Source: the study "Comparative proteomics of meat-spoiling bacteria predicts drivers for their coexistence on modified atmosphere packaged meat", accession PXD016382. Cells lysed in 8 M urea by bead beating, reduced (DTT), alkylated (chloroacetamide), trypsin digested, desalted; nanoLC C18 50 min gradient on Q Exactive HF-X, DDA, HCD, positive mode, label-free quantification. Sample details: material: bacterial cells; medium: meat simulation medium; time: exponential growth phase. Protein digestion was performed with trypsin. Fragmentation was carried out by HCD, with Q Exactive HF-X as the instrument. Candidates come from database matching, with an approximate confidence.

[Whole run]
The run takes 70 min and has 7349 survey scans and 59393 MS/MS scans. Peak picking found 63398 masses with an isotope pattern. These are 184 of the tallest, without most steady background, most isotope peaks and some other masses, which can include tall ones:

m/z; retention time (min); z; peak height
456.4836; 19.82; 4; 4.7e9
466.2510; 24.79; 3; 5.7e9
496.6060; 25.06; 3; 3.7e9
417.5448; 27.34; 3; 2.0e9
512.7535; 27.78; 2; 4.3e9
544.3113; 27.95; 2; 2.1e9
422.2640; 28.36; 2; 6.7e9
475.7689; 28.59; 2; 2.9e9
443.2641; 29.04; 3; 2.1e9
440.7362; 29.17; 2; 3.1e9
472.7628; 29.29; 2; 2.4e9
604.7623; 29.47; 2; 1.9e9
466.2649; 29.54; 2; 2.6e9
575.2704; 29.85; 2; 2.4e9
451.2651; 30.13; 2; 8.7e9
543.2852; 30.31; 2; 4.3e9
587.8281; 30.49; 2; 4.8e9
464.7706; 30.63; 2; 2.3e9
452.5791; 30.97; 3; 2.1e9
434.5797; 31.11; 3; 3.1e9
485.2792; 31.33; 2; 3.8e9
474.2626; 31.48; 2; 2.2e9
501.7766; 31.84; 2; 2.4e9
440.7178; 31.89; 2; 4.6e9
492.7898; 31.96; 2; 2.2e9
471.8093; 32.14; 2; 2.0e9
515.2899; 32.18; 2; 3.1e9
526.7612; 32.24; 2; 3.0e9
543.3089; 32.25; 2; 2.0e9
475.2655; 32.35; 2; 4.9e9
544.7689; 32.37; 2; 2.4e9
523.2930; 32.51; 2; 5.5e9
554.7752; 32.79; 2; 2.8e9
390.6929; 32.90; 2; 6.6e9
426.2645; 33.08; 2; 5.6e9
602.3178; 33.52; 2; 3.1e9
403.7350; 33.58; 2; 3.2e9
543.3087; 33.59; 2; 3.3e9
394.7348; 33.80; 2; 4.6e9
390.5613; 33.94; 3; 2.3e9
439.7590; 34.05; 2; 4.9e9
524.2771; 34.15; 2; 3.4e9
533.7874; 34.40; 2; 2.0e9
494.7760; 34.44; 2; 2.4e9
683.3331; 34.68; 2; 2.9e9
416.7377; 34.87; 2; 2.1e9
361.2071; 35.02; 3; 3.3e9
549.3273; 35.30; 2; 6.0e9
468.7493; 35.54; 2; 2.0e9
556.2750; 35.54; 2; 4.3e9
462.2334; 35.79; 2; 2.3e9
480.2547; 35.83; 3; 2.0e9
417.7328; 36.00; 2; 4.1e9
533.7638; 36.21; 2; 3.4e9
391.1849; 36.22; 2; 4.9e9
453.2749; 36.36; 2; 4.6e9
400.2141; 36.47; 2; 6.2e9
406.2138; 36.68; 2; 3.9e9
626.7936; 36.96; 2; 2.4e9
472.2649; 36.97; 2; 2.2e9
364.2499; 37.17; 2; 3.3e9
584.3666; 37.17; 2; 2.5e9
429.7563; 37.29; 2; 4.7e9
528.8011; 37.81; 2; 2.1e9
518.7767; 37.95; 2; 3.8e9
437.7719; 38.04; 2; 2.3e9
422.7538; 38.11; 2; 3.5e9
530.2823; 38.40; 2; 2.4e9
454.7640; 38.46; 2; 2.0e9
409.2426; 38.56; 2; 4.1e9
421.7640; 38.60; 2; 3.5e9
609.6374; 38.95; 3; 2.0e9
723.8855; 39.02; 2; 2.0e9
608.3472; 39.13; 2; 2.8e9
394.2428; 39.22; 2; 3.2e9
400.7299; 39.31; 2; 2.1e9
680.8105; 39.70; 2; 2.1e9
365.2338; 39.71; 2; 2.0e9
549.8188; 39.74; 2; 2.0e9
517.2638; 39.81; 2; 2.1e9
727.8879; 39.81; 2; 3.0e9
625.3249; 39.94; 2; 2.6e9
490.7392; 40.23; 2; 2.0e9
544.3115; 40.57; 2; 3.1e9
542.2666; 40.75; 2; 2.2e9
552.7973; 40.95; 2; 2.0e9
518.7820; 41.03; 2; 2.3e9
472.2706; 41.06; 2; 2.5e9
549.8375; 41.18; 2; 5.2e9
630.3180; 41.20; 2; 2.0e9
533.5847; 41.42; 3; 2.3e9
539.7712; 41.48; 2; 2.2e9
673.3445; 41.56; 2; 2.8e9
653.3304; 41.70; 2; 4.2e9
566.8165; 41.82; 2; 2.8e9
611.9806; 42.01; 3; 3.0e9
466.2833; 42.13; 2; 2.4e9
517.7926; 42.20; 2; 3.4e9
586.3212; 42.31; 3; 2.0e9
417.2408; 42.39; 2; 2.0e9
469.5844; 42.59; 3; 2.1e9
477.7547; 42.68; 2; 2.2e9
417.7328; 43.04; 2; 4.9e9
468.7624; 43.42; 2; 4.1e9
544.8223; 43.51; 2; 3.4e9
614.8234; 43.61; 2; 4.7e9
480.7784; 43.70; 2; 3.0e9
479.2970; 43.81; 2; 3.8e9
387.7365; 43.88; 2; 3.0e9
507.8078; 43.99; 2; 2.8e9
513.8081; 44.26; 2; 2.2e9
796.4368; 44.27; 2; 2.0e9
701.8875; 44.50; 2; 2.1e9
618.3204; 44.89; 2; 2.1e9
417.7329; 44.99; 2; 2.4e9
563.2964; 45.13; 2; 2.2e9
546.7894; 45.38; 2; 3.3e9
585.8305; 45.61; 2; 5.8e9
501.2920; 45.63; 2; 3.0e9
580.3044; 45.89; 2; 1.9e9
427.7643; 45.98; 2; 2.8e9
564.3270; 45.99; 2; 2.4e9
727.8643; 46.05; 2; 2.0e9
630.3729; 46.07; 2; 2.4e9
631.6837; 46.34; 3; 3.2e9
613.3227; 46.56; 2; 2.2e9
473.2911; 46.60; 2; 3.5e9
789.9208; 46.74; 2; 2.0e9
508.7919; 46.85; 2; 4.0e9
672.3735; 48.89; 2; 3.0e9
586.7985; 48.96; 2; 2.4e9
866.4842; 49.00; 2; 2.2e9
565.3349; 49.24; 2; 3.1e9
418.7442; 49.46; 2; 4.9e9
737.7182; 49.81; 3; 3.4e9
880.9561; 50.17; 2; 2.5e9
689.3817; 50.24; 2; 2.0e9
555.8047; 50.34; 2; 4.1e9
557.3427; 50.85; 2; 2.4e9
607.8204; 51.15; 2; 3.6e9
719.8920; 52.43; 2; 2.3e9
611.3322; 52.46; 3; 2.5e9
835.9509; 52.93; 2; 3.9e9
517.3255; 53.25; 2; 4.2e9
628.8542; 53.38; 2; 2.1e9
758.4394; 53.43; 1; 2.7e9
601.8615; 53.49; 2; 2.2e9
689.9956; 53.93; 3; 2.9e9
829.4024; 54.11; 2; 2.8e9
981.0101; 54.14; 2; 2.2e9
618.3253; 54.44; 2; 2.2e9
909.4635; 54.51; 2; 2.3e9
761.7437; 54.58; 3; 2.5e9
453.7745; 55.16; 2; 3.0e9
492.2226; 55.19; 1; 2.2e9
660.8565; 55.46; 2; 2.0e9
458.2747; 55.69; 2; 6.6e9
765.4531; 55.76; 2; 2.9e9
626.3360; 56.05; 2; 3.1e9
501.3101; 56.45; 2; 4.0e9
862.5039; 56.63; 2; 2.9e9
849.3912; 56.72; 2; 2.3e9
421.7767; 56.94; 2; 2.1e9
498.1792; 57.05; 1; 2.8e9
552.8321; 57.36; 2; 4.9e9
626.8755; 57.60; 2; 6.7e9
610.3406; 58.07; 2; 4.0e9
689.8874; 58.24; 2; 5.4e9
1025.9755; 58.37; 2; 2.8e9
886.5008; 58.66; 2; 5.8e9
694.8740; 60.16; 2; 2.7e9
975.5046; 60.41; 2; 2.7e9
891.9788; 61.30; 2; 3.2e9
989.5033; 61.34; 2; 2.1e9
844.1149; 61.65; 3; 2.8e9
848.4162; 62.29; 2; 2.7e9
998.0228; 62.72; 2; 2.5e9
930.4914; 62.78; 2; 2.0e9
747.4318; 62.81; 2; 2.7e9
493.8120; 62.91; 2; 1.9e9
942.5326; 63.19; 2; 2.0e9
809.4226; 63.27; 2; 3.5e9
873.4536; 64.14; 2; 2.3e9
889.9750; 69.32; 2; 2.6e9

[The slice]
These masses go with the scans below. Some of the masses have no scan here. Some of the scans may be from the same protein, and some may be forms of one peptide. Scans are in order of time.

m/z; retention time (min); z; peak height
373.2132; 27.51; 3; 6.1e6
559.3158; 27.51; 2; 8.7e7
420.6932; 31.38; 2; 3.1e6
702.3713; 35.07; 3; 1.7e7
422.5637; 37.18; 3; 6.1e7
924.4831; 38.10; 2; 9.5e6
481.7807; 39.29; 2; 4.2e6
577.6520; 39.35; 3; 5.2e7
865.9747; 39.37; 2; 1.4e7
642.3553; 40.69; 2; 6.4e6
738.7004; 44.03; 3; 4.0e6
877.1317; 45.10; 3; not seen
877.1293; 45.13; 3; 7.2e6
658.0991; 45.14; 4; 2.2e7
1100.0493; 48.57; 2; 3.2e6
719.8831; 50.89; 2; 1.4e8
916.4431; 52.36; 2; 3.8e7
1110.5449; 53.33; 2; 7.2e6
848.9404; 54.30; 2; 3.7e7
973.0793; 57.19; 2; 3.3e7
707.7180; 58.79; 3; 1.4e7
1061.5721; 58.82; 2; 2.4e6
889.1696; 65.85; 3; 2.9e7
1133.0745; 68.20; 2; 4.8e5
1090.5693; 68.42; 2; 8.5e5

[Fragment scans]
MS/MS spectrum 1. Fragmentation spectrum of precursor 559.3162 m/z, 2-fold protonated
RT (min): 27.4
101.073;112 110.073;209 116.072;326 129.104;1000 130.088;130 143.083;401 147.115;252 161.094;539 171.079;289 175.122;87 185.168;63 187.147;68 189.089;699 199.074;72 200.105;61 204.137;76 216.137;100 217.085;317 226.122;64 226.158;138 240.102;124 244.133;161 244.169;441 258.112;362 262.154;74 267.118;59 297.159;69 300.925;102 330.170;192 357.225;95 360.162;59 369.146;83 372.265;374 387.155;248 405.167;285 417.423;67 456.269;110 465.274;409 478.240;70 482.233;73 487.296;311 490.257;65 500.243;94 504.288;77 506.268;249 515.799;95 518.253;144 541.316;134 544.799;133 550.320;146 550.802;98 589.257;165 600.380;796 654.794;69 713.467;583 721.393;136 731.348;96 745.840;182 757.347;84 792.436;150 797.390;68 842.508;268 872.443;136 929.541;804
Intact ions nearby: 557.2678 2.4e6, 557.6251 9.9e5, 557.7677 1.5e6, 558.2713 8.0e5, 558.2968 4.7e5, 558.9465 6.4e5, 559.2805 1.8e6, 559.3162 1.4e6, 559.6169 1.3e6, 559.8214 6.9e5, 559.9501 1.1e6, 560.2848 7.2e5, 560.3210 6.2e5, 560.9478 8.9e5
Possible identities:
1. STSEIIDKPK [high]
Protein: ATP-dependent RNA helicase YfmL (C122C_1501, A0ABM9V7G7)
Identified fragments: 147.12 (y1), 244.17 (y2), 372.27 (y3), 487.30 (y4), 600.38 (y5), 713.47 (y6), 842.51 (y7), 929.54 (y8), 465.27 (y8++), 515.80 (y9++), 189.09 (b2), 405.17 (b4), 518.25 (b5), 129.10 (y1-H2O), 130.09 (y1-NH3), 226.16 (y2-H2O), 456.27 (y8-H2O++), 171.08 (b2-H2O), 258.11 (b3-H2O), 387.16 (b4-H2O), 500.24 (b5-H2O), 161.09 (a2), 490.26 (a5), 550.80 (precursor-NH3++), 199.07 (int SE-H2O), 216.14 (int DK-CO), 217.09 (int SE), 244.13 (int DK), 330.17 (int SEI)

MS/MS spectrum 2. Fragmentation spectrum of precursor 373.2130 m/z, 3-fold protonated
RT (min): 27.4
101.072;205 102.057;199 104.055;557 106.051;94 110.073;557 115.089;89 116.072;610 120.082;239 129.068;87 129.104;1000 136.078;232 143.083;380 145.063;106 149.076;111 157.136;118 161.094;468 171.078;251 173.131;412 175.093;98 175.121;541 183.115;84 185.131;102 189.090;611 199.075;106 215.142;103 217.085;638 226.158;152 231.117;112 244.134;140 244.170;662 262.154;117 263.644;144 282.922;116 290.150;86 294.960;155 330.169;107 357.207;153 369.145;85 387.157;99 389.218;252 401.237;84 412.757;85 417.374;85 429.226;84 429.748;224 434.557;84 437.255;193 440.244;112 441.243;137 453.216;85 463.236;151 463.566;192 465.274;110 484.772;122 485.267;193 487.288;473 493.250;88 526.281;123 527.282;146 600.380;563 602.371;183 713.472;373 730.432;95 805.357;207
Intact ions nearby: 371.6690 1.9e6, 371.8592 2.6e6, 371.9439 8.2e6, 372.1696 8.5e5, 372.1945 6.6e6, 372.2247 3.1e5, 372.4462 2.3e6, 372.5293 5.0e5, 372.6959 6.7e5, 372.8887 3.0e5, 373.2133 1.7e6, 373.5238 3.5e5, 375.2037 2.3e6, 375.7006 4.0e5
The same neutral mass as scan 1, at another charge and at about the same time. Recurring here: scan 1's b2, y2, y4, y5, y6 and y8++.
Possible identities:
1. STSEIIDKPK [fairly high]
Protein: ATP-dependent RNA helicase YfmL (C122C_1501, A0ABM9V7G7)
Identified fragments: 244.17 (y2), 487.29 (y4), 600.38 (y5), 713.47 (y6), 465.27 (y8++), 189.09 (b2), 129.10 (y1-H2O), 226.16 (y2-H2O), 412.76 (y7-H2O++), 171.08 (b2-H2O), 387.16 (b4-H2O), 429.23 (b8-NH3++), 161.09 (a2), 330.17 (int SEI), 102.06 (imm(E))

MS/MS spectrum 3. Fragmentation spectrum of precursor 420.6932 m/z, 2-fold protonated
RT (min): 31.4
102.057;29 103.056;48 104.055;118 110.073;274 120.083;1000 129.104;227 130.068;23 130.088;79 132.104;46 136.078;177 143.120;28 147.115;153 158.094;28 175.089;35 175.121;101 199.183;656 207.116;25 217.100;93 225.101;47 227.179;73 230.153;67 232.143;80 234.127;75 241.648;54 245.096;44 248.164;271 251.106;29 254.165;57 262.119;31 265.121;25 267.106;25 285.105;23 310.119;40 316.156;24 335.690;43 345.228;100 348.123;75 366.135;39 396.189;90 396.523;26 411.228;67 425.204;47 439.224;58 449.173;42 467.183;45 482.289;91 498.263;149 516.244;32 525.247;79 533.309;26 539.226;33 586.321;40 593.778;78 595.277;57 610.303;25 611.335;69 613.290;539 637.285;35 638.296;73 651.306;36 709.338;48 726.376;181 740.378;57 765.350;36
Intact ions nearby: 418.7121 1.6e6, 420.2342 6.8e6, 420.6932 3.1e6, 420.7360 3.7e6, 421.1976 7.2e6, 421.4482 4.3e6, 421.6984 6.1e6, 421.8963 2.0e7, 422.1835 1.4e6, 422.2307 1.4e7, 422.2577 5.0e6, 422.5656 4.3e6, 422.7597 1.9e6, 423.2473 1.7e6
Possible identities: none found

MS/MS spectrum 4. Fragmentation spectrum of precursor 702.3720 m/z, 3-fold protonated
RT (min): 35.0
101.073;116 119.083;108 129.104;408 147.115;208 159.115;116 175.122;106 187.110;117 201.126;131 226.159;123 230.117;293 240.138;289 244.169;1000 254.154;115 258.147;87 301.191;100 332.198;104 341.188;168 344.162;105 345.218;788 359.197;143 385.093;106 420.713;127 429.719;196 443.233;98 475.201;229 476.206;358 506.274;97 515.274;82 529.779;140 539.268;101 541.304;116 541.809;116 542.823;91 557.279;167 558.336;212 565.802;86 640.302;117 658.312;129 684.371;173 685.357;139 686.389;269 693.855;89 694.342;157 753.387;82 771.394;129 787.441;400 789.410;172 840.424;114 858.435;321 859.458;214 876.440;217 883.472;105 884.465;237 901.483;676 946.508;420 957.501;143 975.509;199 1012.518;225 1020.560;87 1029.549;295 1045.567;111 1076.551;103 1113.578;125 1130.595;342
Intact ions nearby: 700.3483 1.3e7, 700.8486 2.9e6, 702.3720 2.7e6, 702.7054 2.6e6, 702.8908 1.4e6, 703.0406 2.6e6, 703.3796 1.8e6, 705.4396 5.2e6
Possible identities:
1. EKTDTTLSVTQNTQNVTPK [high]
Protein: ATP-dependent RNA helicase YfmL (C122C_1501, A0ABM9V7G7)
Identified fragments: 147.12 (y1), 244.17 (y2), 345.22 (y3), 558.34 (y5), 686.39 (y6), 787.44 (y7), 901.48 (y8), 1029.55 (y9), 515.27 (y9++), 1130.60 (y10), 565.80 (y10++), 258.15 (b2), 359.20 (b3), 789.41 (b7), 876.44 (b8), 975.51 (b9), 1076.55 (b10), 129.10 (y1-H2O), 226.16 (y2-H2O), 541.30 (y5-NH3), 883.47 (y8-H2O), 884.47 (y8-NH3), 1012.52 (y9-NH3), 506.27 (y9-H2O++), 1113.58 (y10-NH3), 240.14 (b2-H2O), 341.19 (b3-H2O), 658.31 (b6-H2O), 771.39 (b7-H2O), 858.44 (b8-H2O), 429.72 (b8-H2O++), 957.50 (b9-H2O), 529.78 (b10-H2O++), 159.12 (int SV-CO), 187.11 (int SV), 201.13 (int LS), 230.12 (int TQ), 344.16 (int TQN), 443.23 (int VTQN), 101.07 (imm(Q))

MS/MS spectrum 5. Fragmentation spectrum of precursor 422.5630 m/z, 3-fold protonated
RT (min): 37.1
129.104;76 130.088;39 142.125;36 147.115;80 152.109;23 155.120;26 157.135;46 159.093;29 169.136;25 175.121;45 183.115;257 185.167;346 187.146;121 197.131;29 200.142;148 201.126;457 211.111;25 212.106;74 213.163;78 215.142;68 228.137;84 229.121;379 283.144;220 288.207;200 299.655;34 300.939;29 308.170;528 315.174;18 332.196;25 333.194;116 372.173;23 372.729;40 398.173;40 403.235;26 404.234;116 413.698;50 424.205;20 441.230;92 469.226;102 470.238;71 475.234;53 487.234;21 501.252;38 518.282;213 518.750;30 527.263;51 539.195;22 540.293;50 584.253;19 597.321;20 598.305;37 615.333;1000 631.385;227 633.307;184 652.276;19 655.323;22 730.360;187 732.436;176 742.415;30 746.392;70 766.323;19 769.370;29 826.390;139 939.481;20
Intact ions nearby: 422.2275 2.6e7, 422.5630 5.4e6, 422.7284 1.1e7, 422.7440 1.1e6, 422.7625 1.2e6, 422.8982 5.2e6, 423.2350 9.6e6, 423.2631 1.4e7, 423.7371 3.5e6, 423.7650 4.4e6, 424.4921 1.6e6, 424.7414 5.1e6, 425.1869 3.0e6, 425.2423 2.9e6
Possible identities:
1. VLNLGNDHDIR [high]
Protein: ATP-dependent RNA helicase YfmL (C122C_1501, A0ABM9V7G7)
Identified fragments: 175.12 (y1), 288.21 (y2), 403.24 (y3), 540.29 (y4), 655.32 (y5), 769.37 (y6), 826.39 (y7), 413.70 (y7++), 939.48 (y8), 470.24 (y8++), 527.26 (y9++), 213.16 (b2), 518.75 (y9-NH3++), 185.17 (a2)
Apparently also in the isolation window: IDPNAWK (2+, m/z 422.23): 147.12 (y1), 229.12 (b2), 333.19 (y2), 404.23 (y3), 518.28 (y4), 615.33 (y5), 730.36 (y6)

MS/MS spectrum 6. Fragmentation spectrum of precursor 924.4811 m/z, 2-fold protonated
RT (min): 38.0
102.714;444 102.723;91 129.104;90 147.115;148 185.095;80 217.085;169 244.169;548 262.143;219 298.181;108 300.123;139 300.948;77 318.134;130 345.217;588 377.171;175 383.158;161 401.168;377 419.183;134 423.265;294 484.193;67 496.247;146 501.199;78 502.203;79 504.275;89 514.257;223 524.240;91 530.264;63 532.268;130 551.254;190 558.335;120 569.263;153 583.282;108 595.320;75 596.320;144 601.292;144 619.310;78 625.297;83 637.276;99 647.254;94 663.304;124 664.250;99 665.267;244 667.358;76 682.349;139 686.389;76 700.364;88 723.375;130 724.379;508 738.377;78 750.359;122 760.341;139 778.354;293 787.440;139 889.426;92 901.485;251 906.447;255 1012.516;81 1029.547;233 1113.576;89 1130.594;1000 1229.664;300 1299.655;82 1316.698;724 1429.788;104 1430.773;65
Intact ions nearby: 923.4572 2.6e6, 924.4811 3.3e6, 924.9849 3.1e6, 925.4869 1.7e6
Compared with scan 4, this peptide measures about 257.15 Da lighter. Recurring here: that scan's y2, y3, y5, y6, y7, y8, y9 and y10. Moved by the same mass: scan 4's b7 to 532.27 (b5 here).
Possible identities:
1. TDTTLSVTQNTQNVTPK [high]
Protein: ATP-dependent RNA helicase YfmL (C122C_1501, A0ABM9V7G7)
Identified fragments: 147.12 (y1), 244.17 (y2), 345.22 (y3), 558.34 (y5), 686.39 (y6), 787.44 (y7), 901.49 (y8), 1029.55 (y9), 1130.59 (y10), 1229.66 (y11), 1316.70 (y12), 1429.79 (y13), 217.09 (b2), 318.13 (b3), 419.18 (b4), 532.27 (b5), 129.10 (y1-H2O), 1012.52 (y9-NH3), 1113.58 (y10-NH3), 300.12 (b3-H2O), 401.17 (b4-H2O), 514.26 (b5-H2O), 601.29 (b6-H2O), 700.36 (b7-H2O), 504.28 (a5), 298.18 (int VTP)

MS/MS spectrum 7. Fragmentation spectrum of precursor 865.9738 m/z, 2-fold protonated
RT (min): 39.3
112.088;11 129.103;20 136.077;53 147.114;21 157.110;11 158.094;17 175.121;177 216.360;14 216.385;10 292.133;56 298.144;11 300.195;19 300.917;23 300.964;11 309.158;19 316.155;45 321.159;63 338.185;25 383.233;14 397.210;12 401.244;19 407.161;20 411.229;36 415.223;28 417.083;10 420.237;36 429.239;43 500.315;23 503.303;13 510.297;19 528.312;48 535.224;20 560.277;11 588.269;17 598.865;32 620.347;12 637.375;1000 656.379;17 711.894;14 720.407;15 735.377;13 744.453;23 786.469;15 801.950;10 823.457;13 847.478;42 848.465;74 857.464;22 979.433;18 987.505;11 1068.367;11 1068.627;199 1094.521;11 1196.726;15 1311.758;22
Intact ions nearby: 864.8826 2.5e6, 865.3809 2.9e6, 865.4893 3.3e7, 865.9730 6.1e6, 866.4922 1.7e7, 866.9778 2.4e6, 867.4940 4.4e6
Possible identities:
1. GAYQDKPQVQITNLR [high]
Protein: HD domain-containing protein (KIJ12_02500, A0A9Q3SX97)
Identified fragments: 175.12 (y1), 503.30 (y4), 744.45 (y6), 1068.63 (y9), 1196.73 (y10), 598.87 (y10++), 1311.76 (y11), 656.38 (y11++), 720.41 (y12++), 801.95 (y13++), 292.13 (b3), 535.22 (b5), 987.51 (b9), 157.11 (y1-H2O), 158.09 (y1-NH3), 711.89 (y12-NH3++), 857.46 (precursor-NH3++), 407.16 (int YQD), 112.09 (imm(R-NH3)), 136.08 (imm(Y))

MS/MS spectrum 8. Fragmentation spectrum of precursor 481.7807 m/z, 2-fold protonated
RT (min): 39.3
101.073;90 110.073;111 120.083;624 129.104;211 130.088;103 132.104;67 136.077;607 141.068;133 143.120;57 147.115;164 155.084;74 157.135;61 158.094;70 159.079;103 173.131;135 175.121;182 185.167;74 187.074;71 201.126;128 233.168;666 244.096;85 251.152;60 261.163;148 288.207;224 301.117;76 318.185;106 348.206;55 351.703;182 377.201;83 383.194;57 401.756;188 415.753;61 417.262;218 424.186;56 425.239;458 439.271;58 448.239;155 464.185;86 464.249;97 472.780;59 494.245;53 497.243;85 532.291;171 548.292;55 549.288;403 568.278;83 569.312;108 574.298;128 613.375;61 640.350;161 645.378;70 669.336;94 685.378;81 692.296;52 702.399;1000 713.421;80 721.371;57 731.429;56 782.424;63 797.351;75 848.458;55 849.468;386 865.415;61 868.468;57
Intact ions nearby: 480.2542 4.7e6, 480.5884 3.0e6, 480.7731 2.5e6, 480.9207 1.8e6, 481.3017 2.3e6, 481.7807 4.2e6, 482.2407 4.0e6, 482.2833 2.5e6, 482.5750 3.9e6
Possible identities:
1. IFGLDNRK [high]
Protein: HD domain-containing protein (KIJ12_02500, A0A9Q3SX97)
Identified fragments: 147.12 (y1), 417.26 (y3), 532.29 (y4), 645.38 (y5), 702.40 (y6), 351.70 (y6++), 849.47 (y7), 425.24 (y7++), 261.16 (b2), 318.19 (b3), 129.10 (y1-H2O), 130.09 (y1-NH3), 685.38 (y6-NH3), 233.17 (a2), 472.78 (precursor-H2O++), 120.08 (imm(F))
Apparently also in the isolation window: YGDQIDIAADHVK (3+, m/z 482.25): 464.19 (b4), 569.31 (y5), 640.35 (y6), 692.30 (b6), 868.47 (y8)

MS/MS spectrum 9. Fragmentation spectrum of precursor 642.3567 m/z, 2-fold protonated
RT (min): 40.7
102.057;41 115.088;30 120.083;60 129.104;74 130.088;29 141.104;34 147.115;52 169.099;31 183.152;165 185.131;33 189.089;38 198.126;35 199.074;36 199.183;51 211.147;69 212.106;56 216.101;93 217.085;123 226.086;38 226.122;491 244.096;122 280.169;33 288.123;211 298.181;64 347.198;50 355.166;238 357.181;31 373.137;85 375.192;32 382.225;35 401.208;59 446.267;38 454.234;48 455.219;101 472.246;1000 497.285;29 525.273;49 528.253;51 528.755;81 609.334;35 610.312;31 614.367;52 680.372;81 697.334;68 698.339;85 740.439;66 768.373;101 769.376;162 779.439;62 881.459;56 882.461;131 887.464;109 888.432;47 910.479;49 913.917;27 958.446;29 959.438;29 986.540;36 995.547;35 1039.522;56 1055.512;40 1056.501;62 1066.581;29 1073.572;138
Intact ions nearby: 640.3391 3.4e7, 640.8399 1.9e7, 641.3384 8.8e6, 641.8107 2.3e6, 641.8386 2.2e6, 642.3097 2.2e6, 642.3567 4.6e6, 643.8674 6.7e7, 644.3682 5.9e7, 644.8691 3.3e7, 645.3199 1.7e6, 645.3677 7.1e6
Possible identities:
1. PISVGTDAPASIR [medium]
Protein: ATP-dependent RNA helicase YfmL (C122C_1501, A0ABM9V7G7), if the peptide is right
Identified fragments: 614.37 (y6), 887.46 (y9), 986.54 (y10), 1073.57 (y11), 211.15 (b2), 298.18 (b3), 280.17 (b3-H2O), 183.15 (a2)

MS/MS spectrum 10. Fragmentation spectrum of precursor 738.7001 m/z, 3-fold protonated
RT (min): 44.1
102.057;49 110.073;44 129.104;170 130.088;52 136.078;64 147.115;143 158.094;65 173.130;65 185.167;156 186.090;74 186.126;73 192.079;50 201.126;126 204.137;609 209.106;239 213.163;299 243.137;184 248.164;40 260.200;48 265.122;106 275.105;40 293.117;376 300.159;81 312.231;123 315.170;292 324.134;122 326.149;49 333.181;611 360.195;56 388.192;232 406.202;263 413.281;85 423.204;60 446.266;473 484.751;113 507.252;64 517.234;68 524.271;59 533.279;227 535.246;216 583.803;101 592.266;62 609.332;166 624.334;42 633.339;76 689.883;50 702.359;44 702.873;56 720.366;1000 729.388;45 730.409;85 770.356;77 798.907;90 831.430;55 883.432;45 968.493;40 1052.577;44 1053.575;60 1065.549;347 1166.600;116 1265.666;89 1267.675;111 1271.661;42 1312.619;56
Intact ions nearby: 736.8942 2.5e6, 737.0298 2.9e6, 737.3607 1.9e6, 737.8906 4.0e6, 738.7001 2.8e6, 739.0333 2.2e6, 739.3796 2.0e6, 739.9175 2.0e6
Possible identities:
1. LSETGEPNNPTDFM[+15.9949]IHAPVK at M+1 [very low]
Protein: HD domain-containing protein (KIJ12_02500, A0A9Q3SX97), if the peptide is right
Identified fragments: 147.12 (y1), 1271.66 (y11), 798.91 (y14++), 201.13 (b2), 129.10 (y1-H2O), 130.09 (y1-NH3), 883.43 (y16-NH3++), 173.13 (a2), 110.07 (imm(H))

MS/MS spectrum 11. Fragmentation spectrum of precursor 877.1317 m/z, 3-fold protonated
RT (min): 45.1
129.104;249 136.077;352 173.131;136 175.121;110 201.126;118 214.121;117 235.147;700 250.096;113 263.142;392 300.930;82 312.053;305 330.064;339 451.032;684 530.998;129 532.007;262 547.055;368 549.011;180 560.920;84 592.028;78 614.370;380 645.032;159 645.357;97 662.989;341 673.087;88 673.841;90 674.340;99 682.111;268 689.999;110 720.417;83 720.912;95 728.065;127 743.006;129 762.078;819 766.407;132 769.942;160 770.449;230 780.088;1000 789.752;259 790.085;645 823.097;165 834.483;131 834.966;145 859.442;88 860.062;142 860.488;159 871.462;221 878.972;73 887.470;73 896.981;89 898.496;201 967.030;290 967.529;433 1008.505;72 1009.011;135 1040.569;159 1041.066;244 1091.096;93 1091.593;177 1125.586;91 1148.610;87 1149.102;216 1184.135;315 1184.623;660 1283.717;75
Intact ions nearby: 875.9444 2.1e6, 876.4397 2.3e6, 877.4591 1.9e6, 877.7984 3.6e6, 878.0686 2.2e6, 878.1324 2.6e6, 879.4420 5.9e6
Possible identities:
1. YVADTFHQEVRPISVGTDAPASIR [fairly high]
Protein: ATP-dependent RNA helicase YfmL (C122C_1501, A0ABM9V7G7)
Identified fragments: 175.12 (y1), 614.37 (y6), 887.47 (y9), 1283.72 (y13), 720.42 (y14++), 769.94 (y15++), 834.48 (y16++), 898.50 (y17++), 967.03 (y18++), 1040.57 (y19++), 1091.10 (y20++), 1148.61 (y21++), 1184.14 (y22++), 789.75 (y22+++), 263.14 (b2), 673.84 (b11++), 1008.51 (b18++), 235.15 (a2), 871.46 (precursor-NH3+++), 136.08 (imm(Y)), 674.34 (b11++ M+1), 720.91 (y14++ M+1), 770.45 (y15++ M+1), 790.09 (y22+++ M+1), 967.53 (y18++ M+1), 1009.01 (b18++ M+1), 1041.07 (y19++ M+1), 1091.59 (y20++ M+1), 1149.10 (y21++ M+1)

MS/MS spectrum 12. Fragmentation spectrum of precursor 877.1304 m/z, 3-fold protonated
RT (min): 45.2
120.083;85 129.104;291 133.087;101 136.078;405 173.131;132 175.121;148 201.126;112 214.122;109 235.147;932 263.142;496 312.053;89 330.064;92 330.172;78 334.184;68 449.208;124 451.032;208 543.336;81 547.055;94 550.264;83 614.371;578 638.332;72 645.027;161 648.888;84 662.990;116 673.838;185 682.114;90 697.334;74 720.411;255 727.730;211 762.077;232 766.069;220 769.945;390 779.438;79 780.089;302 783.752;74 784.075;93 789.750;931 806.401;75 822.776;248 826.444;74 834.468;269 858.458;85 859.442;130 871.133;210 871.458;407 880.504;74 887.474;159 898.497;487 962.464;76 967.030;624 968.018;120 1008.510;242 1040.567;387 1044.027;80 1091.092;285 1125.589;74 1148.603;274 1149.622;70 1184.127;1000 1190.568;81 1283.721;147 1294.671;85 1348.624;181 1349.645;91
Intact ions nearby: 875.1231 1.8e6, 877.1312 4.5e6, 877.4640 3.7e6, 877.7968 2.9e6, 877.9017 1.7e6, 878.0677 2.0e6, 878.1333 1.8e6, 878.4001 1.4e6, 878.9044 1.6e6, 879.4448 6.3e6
The same precursor as scan 11 and at about the same time. The peaks in common include that scan's y16++, y17++, y18++, y19++, y20++, y21++, y22++ and y22+++.
Possible identities:
1. YVADTFHQEVRPISVGTDAPASIR [high]
Protein: ATP-dependent RNA helicase YfmL (C122C_1501, A0ABM9V7G7)
Identified fragments: 175.12 (y1), 543.34 (y5), 614.37 (y6), 887.47 (y9), 1283.72 (y13), 720.41 (y14++), 769.95 (y15++), 834.47 (y16++), 898.50 (y17++), 967.03 (y18++), 1040.57 (y19++), 1091.09 (y20++), 1148.60 (y21++), 766.07 (y21+++), 1184.13 (y22++), 789.75 (y22+++), 822.78 (y23+++), 263.14 (b2), 334.18 (b3), 449.21 (b4), 550.26 (b5), 697.33 (b6), 1190.57 (b10), 673.84 (b11++), 1008.51 (b18++), 1044.03 (b19++), 235.15 (a2), 871.13 (precursor-H2O+++), 871.46 (precursor-NH3+++), 173.13 (int IS-CO), 201.13 (int IS), 120.08 (imm(F)), 136.08 (imm(Y))

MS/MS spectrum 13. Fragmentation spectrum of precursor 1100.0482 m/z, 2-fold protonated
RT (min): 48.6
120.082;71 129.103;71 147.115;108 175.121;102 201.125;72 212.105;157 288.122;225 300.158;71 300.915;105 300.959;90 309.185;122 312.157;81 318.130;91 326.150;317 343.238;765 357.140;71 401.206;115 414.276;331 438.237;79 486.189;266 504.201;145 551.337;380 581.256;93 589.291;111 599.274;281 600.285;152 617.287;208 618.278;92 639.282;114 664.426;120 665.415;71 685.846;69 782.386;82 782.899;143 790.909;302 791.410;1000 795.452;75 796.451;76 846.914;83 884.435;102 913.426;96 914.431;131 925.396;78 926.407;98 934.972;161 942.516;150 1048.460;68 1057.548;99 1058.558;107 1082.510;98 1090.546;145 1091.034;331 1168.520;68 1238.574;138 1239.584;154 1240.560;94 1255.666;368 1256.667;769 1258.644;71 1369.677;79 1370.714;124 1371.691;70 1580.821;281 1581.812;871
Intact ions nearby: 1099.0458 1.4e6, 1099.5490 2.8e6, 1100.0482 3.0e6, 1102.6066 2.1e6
Possible identities:
1. LSETGEPNN[+0.9840]PTDFMIHAPVK at M+1 [medium]
2. LSETGEPNNPTDFMIHAPVK at M+2 [very low]
3. LSETGEPN[+0.9840]NPTDFMIHAPVK at M+1 [very low]
A deamidated peptide is hard to tell from a heavier isotope of the unmodified one.
Protein: HD domain-containing protein (KIJ12_02500, A0A9Q3SX97)
Identified fragments (top candidate): 147.12 (y1), 343.24 (y3), 414.28 (y4), 551.34 (y5), 664.43 (y6), 795.45 (y7), 942.52 (y8), 1057.55 (y9), 1255.67 (y11), 1370.71 (y12), 685.85 (y12++), 1581.81 (y14), 791.41 (y14++), 884.44 (y16++), 934.97 (y17++), 201.13 (b2), 617.29 (b6), 129.10 (y1-H2O), 782.39 (y14-H2O++), 782.90 (y14-NH3++), 846.91 (y15-H2O++), 312.16 (b3-H2O), 599.27 (b6-H2O), 925.40 (b9-H2O), 589.29 (a6), 1090.55 (precursor-H2O++), 1091.03 (precursor-NH3++), 288.12 (int ETG), 120.08 (imm(F)), 796.45 (y7 M+1), 926.41 (b9-H2O M+1), 1058.56 (y9 M+1), 1256.67 (y11 M+1)

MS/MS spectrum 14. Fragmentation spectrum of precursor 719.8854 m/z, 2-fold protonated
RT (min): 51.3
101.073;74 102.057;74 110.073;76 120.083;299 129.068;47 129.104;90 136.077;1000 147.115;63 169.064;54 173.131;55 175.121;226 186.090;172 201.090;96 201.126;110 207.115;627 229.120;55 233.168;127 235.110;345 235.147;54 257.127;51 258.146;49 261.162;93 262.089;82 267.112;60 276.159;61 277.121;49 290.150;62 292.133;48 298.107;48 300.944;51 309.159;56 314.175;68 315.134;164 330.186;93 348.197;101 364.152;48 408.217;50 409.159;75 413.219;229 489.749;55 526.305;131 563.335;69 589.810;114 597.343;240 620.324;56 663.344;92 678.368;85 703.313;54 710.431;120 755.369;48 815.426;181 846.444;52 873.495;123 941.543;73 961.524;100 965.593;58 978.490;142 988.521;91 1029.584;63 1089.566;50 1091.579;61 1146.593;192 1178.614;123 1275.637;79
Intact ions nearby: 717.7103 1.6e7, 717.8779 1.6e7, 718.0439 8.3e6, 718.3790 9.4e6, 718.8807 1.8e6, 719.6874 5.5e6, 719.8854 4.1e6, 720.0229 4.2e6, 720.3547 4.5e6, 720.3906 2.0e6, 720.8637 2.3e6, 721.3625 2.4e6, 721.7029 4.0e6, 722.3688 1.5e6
Possible identities:
1. IFSLYHDQFLR [high]
Protein: HD domain-containing protein (KIJ12_02500, A0A9Q3SX97)
Identified fragments: 175.12 (y1), 563.34 (y4), 678.37 (y5), 815.43 (y6), 408.22 (y6++), 978.49 (y7), 489.75 (y7++), 1091.58 (y8), 1178.61 (y9), 589.81 (y9++), 663.34 (y10++), 261.16 (b2), 348.20 (b3), 330.19 (b3-H2O), 233.17 (a2), 101.07 (imm(Q)), 110.07 (imm(H)), 120.08 (imm(F)), 136.08 (imm(Y))
Apparently also in the isolation window: YAGQEVSFEGTDYLALHEK (3+, m/z 719.69): 147.12 (y1), 235.11 (b2), 276.16 (y2), 292.13 (b3), 413.22 (y3), 526.31 (y4), 597.34 (y5), 710.43 (y6), 873.50 (y7), 988.52 (y8), 1089.57 (y9), 1146.59 (y10), 1275.64 (y11)

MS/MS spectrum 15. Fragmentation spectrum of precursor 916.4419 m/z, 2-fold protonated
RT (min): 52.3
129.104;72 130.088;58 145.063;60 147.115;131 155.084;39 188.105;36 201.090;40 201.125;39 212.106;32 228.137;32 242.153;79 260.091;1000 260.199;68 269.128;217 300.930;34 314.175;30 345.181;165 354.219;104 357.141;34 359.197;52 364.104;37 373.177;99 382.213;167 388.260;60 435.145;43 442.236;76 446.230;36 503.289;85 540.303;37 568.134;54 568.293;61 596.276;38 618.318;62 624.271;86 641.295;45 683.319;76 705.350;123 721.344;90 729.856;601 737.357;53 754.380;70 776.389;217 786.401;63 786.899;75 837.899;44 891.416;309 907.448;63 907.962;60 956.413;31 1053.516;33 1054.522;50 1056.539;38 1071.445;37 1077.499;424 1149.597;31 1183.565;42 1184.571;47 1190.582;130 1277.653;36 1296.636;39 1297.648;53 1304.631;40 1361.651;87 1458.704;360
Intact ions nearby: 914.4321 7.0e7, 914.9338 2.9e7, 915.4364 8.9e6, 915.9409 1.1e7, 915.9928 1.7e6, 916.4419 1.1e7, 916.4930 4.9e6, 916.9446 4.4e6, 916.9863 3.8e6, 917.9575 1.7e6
Possible identities:
1. SGDLPGNLWDASDDQIK at M+1 [high]
Protein: HD domain-containing protein (KIJ12_02500, A0A9Q3SX97)
Identified fragments: 147.12 (y1), 260.20 (y2), 388.26 (y3), 503.29 (y4), 618.32 (y5), 705.35 (y6), 776.39 (y7), 891.42 (y8), 1077.50 (y9), 1190.58 (y10), 1304.63 (y11), 1361.65 (y12), 1458.70 (y13), 729.86 (y13++), 786.40 (y14++), 145.06 (b2), 260.09 (b3), 373.18 (b4), 641.30 (b7), 754.38 (b8), 129.10 (y1-H2O), 130.09 (y1-NH3), 721.34 (y13-NH3++), 624.27 (b7-NH3), 737.36 (b8-NH3), 345.18 (a4), 155.08 (int PG), 228.14 (int NL), 242.15 (int QI), 269.13 (int PGN), 382.21 (int LPGN), 568.29 (int PGNLW), 683.32 (int PGNLWD), 786.90 (y14++ M+1)

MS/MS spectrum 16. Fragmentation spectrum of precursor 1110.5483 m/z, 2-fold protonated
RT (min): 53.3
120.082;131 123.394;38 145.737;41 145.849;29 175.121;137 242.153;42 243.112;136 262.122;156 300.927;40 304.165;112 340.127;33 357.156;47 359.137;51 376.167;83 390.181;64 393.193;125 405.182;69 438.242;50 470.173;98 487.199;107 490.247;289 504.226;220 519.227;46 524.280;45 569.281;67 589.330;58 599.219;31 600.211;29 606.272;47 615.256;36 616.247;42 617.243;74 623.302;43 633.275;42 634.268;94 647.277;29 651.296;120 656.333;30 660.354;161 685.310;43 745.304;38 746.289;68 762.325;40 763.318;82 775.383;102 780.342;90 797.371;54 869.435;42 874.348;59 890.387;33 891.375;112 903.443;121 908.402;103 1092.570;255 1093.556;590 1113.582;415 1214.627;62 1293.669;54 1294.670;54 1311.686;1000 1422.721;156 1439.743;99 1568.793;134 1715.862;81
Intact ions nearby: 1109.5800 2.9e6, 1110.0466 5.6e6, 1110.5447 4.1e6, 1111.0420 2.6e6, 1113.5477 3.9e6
Possible identities:
1. FNNQFEQPTPIQDAVWER at M+1 [high]
Protein: ATP-dependent RNA helicase YfmL (C122C_1501, A0ABM9V7G7)
Identified fragments: 175.12 (y1), 304.17 (y2), 490.25 (y3), 660.35 (y5), 775.38 (y6), 903.44 (y7), 1113.58 (y9), 1214.63 (y10), 1311.69 (y11), 1439.74 (y12), 1568.79 (y13), 1715.86 (y14), 262.12 (b2), 376.17 (b3), 504.23 (b4), 651.30 (b5), 780.34 (b6), 908.40 (b7), 1293.67 (y11-H2O), 1294.67 (y11-NH3), 1422.72 (y12-NH3), 359.14 (b3-NH3), 487.20 (b4-NH3), 634.27 (b5-NH3), 762.33 (b6-H2O), 763.32 (b6-NH3), 890.39 (b7-H2O), 891.38 (b7-NH3), 623.30 (a5), 242.15 (int IQ), 243.11 (int NQ), 357.16 (int NNQ), 390.18 (int NQF), 405.18 (int QFE), 519.23 (int NQFE), 120.08 (imm(F))

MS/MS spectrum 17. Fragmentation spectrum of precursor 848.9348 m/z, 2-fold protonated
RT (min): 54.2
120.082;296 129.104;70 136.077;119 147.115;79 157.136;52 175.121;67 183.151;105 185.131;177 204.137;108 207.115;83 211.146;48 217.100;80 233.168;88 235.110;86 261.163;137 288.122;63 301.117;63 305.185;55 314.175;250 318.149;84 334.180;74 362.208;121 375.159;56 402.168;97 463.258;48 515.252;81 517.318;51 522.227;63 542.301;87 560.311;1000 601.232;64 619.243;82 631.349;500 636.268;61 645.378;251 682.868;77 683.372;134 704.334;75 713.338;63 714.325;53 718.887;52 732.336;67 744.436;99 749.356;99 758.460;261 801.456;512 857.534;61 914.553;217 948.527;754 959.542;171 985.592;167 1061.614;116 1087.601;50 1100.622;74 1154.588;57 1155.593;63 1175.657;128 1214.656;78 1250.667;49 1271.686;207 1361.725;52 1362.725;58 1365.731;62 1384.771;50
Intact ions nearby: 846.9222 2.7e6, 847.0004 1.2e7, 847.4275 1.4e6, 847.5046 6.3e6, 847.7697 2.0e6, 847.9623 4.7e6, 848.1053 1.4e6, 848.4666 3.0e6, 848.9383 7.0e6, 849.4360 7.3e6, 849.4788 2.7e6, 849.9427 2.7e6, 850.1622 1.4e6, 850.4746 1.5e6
Possible identities:
1. FSTGENIFGLAPTGTGK [fairly high]
Protein: ATP-dependent RNA helicase YfmL (C122C_1501, A0ABM9V7G7)
Identified fragments: 147.12 (y1), 204.14 (y2), 305.19 (y3), 362.21 (y4), 463.26 (y5), 560.31 (y6), 631.35 (y7), 744.44 (y8), 801.46 (y9), 948.53 (y10), 1061.61 (y11), 1175.66 (y12), 1361.73 (y14), 235.11 (b2), 522.23 (b5), 636.27 (b6), 749.36 (b7), 129.10 (y1-H2O), 542.30 (y6-H2O), 217.10 (b2-H2O), 318.15 (b3-H2O), 619.24 (b6-NH3), 732.34 (b7-NH3), 207.12 (a2), 233.17 (int IF-CO), 261.16 (int IF), 288.12 (int TGE), 301.12 (int GEN), 375.16 (int STGE), 402.17 (int TGEN), 120.08 (imm(F)), 1362.73 (y14 M+1)
Apparently also in the isolation window: LAELGNDAGVIGAASLAR (2+, m/z 849.47): 175.12 (y1), 185.13 (b2), 314.18 (b3), 517.32 (y5), 645.38 (y7), 758.46 (y8), 857.53 (y9), 914.55 (y10), 985.59 (y11), 1100.62 (y12), 1271.69 (y14), 1384.77 (y15)

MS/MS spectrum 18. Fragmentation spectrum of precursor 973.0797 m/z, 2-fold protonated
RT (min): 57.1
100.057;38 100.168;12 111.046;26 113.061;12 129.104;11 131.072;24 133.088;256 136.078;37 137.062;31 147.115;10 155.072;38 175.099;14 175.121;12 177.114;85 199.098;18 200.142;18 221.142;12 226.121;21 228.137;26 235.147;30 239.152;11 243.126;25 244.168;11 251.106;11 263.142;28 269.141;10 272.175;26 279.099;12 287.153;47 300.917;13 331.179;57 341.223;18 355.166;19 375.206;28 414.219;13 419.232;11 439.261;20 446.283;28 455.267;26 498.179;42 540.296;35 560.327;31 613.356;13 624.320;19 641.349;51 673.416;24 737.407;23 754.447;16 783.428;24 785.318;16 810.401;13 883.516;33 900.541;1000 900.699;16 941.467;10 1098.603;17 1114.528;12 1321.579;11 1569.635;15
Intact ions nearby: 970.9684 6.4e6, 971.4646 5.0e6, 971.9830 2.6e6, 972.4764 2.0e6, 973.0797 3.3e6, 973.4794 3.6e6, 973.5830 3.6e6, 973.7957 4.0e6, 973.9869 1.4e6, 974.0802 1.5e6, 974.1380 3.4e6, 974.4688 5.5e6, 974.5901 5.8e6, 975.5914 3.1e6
Possible identities: unassigned

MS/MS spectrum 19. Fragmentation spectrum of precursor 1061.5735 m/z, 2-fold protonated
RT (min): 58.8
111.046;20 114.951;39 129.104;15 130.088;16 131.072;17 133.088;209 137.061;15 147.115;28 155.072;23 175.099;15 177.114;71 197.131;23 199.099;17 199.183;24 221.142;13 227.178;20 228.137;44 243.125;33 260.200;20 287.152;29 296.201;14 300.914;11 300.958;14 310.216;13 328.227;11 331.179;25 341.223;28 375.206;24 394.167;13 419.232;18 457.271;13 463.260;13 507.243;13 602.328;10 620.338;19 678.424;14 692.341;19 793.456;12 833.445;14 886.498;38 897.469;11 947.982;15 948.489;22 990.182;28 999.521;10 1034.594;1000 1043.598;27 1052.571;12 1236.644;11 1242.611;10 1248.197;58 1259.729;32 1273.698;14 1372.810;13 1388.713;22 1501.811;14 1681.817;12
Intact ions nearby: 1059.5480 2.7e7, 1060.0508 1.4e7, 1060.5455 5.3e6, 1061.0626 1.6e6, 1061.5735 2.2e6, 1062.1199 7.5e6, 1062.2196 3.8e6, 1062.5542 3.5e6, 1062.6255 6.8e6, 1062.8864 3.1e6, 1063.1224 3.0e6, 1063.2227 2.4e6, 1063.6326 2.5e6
Possible identities:
1. LLTEYIDTEHIDSFALIK at M+1 [fairly high]
Protein: HD domain-containing protein (KIJ12_02500, A0A9Q3SX97)
Identified fragments: 147.12 (y1), 260.20 (y2), 678.42 (y6), 793.46 (y7), 1043.60 (y9), 1273.70 (y11), 1388.71 (y12), 1501.81 (y13), 897.47 (y15++), 947.98 (y16++), 227.18 (b2), 328.23 (b3), 457.27 (b4), 620.34 (b5), 129.10 (y1-H2O), 130.09 (y1-NH3), 310.22 (b3-H2O), 602.33 (b5-H2O), 199.18 (a2), 1052.57 (precursor-NH3++), 948.49 (y16++ M+1)

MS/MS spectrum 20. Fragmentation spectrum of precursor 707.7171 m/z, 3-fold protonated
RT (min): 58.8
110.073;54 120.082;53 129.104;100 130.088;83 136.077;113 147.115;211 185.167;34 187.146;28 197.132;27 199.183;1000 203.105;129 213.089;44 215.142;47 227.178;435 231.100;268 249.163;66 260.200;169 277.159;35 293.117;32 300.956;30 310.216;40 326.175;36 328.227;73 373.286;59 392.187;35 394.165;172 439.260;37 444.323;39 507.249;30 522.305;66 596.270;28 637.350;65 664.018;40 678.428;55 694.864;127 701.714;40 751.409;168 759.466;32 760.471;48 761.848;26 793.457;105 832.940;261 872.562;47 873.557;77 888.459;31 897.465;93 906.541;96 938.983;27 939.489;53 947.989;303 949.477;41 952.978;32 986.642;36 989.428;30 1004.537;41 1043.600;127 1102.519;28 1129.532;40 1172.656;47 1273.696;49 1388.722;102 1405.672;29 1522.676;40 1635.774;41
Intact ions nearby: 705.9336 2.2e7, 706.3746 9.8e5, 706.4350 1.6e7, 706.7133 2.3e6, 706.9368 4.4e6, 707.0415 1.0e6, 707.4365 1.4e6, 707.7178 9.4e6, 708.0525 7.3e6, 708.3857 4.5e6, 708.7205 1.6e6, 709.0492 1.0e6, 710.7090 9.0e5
Possible identities:
1. LLTEYIDTEHIDSFALIK [high]
Protein: HD domain-containing protein (KIJ12_02500, A0A9Q3SX97)
Identified fragments: 147.12 (y1), 260.20 (y2), 373.29 (y3), 187.15 (y3++), 444.32 (y4), 678.43 (y6), 793.46 (y7), 906.54 (y8), 1043.60 (y9), 522.31 (y9++), 1172.66 (y10), 1273.70 (y11), 637.35 (y11++), 1388.72 (y12), 694.86 (y12++), 751.41 (y13++), 832.94 (y14++), 897.47 (y15++), 947.99 (y16++), 1004.54 (y17++), 227.18 (b2), 328.23 (b3), 129.10 (y1-H2O), 130.09 (y1-NH3), 888.46 (y15-H2O++), 938.98 (y16-H2O++), 310.22 (b3-H2O), 439.26 (b4-H2O), 199.18 (a2), 701.71 (precursor-H2O+++), 197.13 (int LT-H2O), 203.11 (int TE-CO), 213.09 (int TE-H2O), 215.14 (int LT), 231.10 (int TE), 249.16 (int YI-CO), 277.16 (int YI), 293.12 (int EY), 392.19 (int YID), 394.17 (int TEY), 507.25 (int LTEY), 110.07 (imm(H)), 120.08 (imm(F)), 136.08 (imm(Y)), 939.49 (y16-H2O++ M+1)

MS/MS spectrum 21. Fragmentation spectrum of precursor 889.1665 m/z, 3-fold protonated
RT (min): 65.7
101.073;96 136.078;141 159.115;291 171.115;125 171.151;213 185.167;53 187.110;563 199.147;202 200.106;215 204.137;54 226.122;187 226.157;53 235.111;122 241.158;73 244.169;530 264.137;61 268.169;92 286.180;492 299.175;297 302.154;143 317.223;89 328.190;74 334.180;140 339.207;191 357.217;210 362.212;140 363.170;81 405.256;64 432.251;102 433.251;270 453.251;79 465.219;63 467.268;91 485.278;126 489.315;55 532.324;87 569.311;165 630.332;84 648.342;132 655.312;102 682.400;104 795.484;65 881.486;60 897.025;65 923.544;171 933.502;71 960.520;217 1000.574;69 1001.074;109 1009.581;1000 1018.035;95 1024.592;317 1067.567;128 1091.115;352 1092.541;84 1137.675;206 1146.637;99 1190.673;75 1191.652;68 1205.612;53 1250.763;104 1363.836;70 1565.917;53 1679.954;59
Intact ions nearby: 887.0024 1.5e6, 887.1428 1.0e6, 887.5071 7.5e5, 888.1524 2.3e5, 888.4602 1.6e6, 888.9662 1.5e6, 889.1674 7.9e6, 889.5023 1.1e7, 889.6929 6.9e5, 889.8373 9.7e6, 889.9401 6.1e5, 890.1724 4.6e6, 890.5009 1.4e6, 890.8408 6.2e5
Possible identities:
1. SVVAQYPQLNSDLLITGALLHDLGK [high]
Protein: HD domain-containing protein (KIJ12_02500, A0A9Q3SX97)
Identified fragments: 204.14 (y2), 317.22 (y3), 159.12 (y3++), 432.25 (y4), 569.31 (y5), 682.40 (y6), 795.48 (y7), 923.54 (y9), 1024.59 (y10), 1137.68 (y11), 1250.76 (y12), 1565.92 (y15), 1679.95 (y16), 897.03 (y17++), 1009.58 (y19++), 1091.12 (y20++), 1190.67 (y22++), 187.11 (b2), 286.18 (b3), 357.22 (b4), 485.28 (b5), 648.34 (b6), 1000.57 (y19-H2O++), 1001.07 (y19-NH3++), 1146.64 (y21-NH3++), 268.17 (b3-H2O), 339.21 (b4-H2O), 467.27 (b5-H2O), 630.33 (b6-H2O), 171.12 (int VA), 171.15 (int VV-CO), 199.15 (int VV), 200.11 (int AQ), 226.12 (int PQ), 299.18 (int VAQ), 363.17 (int AQY), 453.25 (int PQLN), 655.31 (int PQLNSD), 101.07 (imm(Q)), 136.08 (imm(Y))

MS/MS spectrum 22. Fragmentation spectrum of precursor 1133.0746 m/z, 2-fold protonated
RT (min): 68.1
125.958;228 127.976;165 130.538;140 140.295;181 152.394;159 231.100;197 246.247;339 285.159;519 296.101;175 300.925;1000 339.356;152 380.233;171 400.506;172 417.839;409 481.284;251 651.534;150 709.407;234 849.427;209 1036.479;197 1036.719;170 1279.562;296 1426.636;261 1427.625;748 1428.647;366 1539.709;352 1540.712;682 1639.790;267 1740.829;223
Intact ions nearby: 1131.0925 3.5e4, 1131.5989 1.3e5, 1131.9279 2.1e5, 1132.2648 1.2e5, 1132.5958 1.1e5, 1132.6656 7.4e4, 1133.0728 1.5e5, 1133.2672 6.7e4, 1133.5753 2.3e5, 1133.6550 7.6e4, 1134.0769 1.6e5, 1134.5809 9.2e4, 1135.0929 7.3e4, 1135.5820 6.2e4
Possible identities:
1. LNGIQTVIFDEADAMLTEER [fairly high]
Protein: ATP-dependent RNA helicase YfmL (C122C_1501, A0ABM9V7G7)
Identified fragments: 849.43 (y7), 1279.56 (y11), 1426.64 (y12), 1539.71 (y13), 285.16 (b3), 380.23 (b4-H2O)

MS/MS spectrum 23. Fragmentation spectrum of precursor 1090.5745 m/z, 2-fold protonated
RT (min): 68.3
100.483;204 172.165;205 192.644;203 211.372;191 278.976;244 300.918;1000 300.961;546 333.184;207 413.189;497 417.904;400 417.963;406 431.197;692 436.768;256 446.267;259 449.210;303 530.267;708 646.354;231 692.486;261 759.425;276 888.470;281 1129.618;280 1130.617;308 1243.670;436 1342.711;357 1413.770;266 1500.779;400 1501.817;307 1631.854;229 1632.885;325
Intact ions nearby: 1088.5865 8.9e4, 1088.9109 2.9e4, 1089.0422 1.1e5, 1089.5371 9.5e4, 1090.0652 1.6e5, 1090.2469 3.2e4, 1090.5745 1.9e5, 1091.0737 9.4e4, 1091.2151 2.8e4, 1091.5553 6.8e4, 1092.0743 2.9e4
Possible identities: no confident match

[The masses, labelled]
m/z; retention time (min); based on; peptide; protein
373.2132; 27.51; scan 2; STSEIIDKPK; ATP-dependent RNA helicase YfmL (A0ABM9V7G7)
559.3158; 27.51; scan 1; STSEIIDKPK; ATP-dependent RNA helicase YfmL (A0ABM9V7G7)
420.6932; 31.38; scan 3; unknown; -
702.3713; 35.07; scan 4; EKTDTTLSVTQNTQNVTPK; ATP-dependent RNA helicase YfmL (A0ABM9V7G7)
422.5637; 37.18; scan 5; VLNLGNDHDIR; ATP-dependent RNA helicase YfmL (A0ABM9V7G7)
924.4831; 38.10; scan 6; TDTTLSVTQNTQNVTPK; ATP-dependent RNA helicase YfmL (A0ABM9V7G7)
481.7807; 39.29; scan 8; IFGLDNRK; HD domain-containing protein (A0A9Q3SX97)
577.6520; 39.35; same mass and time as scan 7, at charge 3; GAYQDKPQVQITNLR; HD domain-containing protein (A0A9Q3SX97)
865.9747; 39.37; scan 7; GAYQDKPQVQITNLR; HD domain-containing protein (A0A9Q3SX97)
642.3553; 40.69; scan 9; PISVGTDAPASIR (uncertain); ATP-dependent RNA helicase YfmL (A0ABM9V7G7), if the peptide is right
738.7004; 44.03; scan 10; LSETGEPNNPTDFM[+15.9949]IHAPVK at M+1 (only a guess); HD domain-containing protein (A0A9Q3SX97), if the peptide is right
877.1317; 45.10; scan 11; YVADTFHQEVRPISVGTDAPASIR; ATP-dependent RNA helicase YfmL (A0ABM9V7G7)
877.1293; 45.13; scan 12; YVADTFHQEVRPISVGTDAPASIR; ATP-dependent RNA helicase YfmL (A0ABM9V7G7)
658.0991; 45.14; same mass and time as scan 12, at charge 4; YVADTFHQEVRPISVGTDAPASIR; ATP-dependent RNA helicase YfmL (A0ABM9V7G7)
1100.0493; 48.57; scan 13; LSETGEPNN[+0.9840]PTDFMIHAPVK at M+1 (uncertain); HD domain-containing protein (A0A9Q3SX97)
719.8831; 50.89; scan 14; IFSLYHDQFLR; HD domain-containing protein (A0A9Q3SX97)
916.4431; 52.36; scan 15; SGDLPGNLWDASDDQIK at M+1; HD domain-containing protein (A0A9Q3SX97)
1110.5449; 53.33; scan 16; FNNQFEQPTPIQDAVWER at M+1; ATP-dependent RNA helicase YfmL (A0ABM9V7G7)
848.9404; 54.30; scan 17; FSTGENIFGLAPTGTGK; ATP-dependent RNA helicase YfmL (A0ABM9V7G7)
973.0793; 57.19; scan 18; unknown; -
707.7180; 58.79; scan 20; LLTEYIDTEHIDSFALIK; HD domain-containing protein (A0A9Q3SX97)
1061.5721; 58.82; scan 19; LLTEYIDTEHIDSFALIK at M+1; HD domain-containing protein (A0A9Q3SX97)
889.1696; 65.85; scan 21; SVVAQYPQLNSDLLITGALLHDLGK; HD domain-containing protein (A0A9Q3SX97)
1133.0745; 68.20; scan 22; LNGIQTVIFDEADAMLTEER; ATP-dependent RNA helicase YfmL (A0ABM9V7G7)
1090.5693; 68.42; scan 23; unknown; -

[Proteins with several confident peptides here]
- Scans 1, 2, 4, 5, 6, 11, 12, 16, 17 and 22: 8 peptides of ATP-dependent RNA helicase YfmL (C122C_1501, A0ABM9V7G7). These scans cover residues 11-45, 136-155, 185-208, 331-341, 384-402 and 407-416 of its 438 residues. Scan 9 may belong here too.
- Scans 7, 8, 13, 14, 15, 19, 20 and 21: 7 peptides of HD domain-containing protein (KIJ12_02500, A0A9Q3SX97). These scans cover residues 4-21, 43-59, 74-108, 135-145, 173-197 and 301-308 of its 314 residues. Scan 10 may belong here too.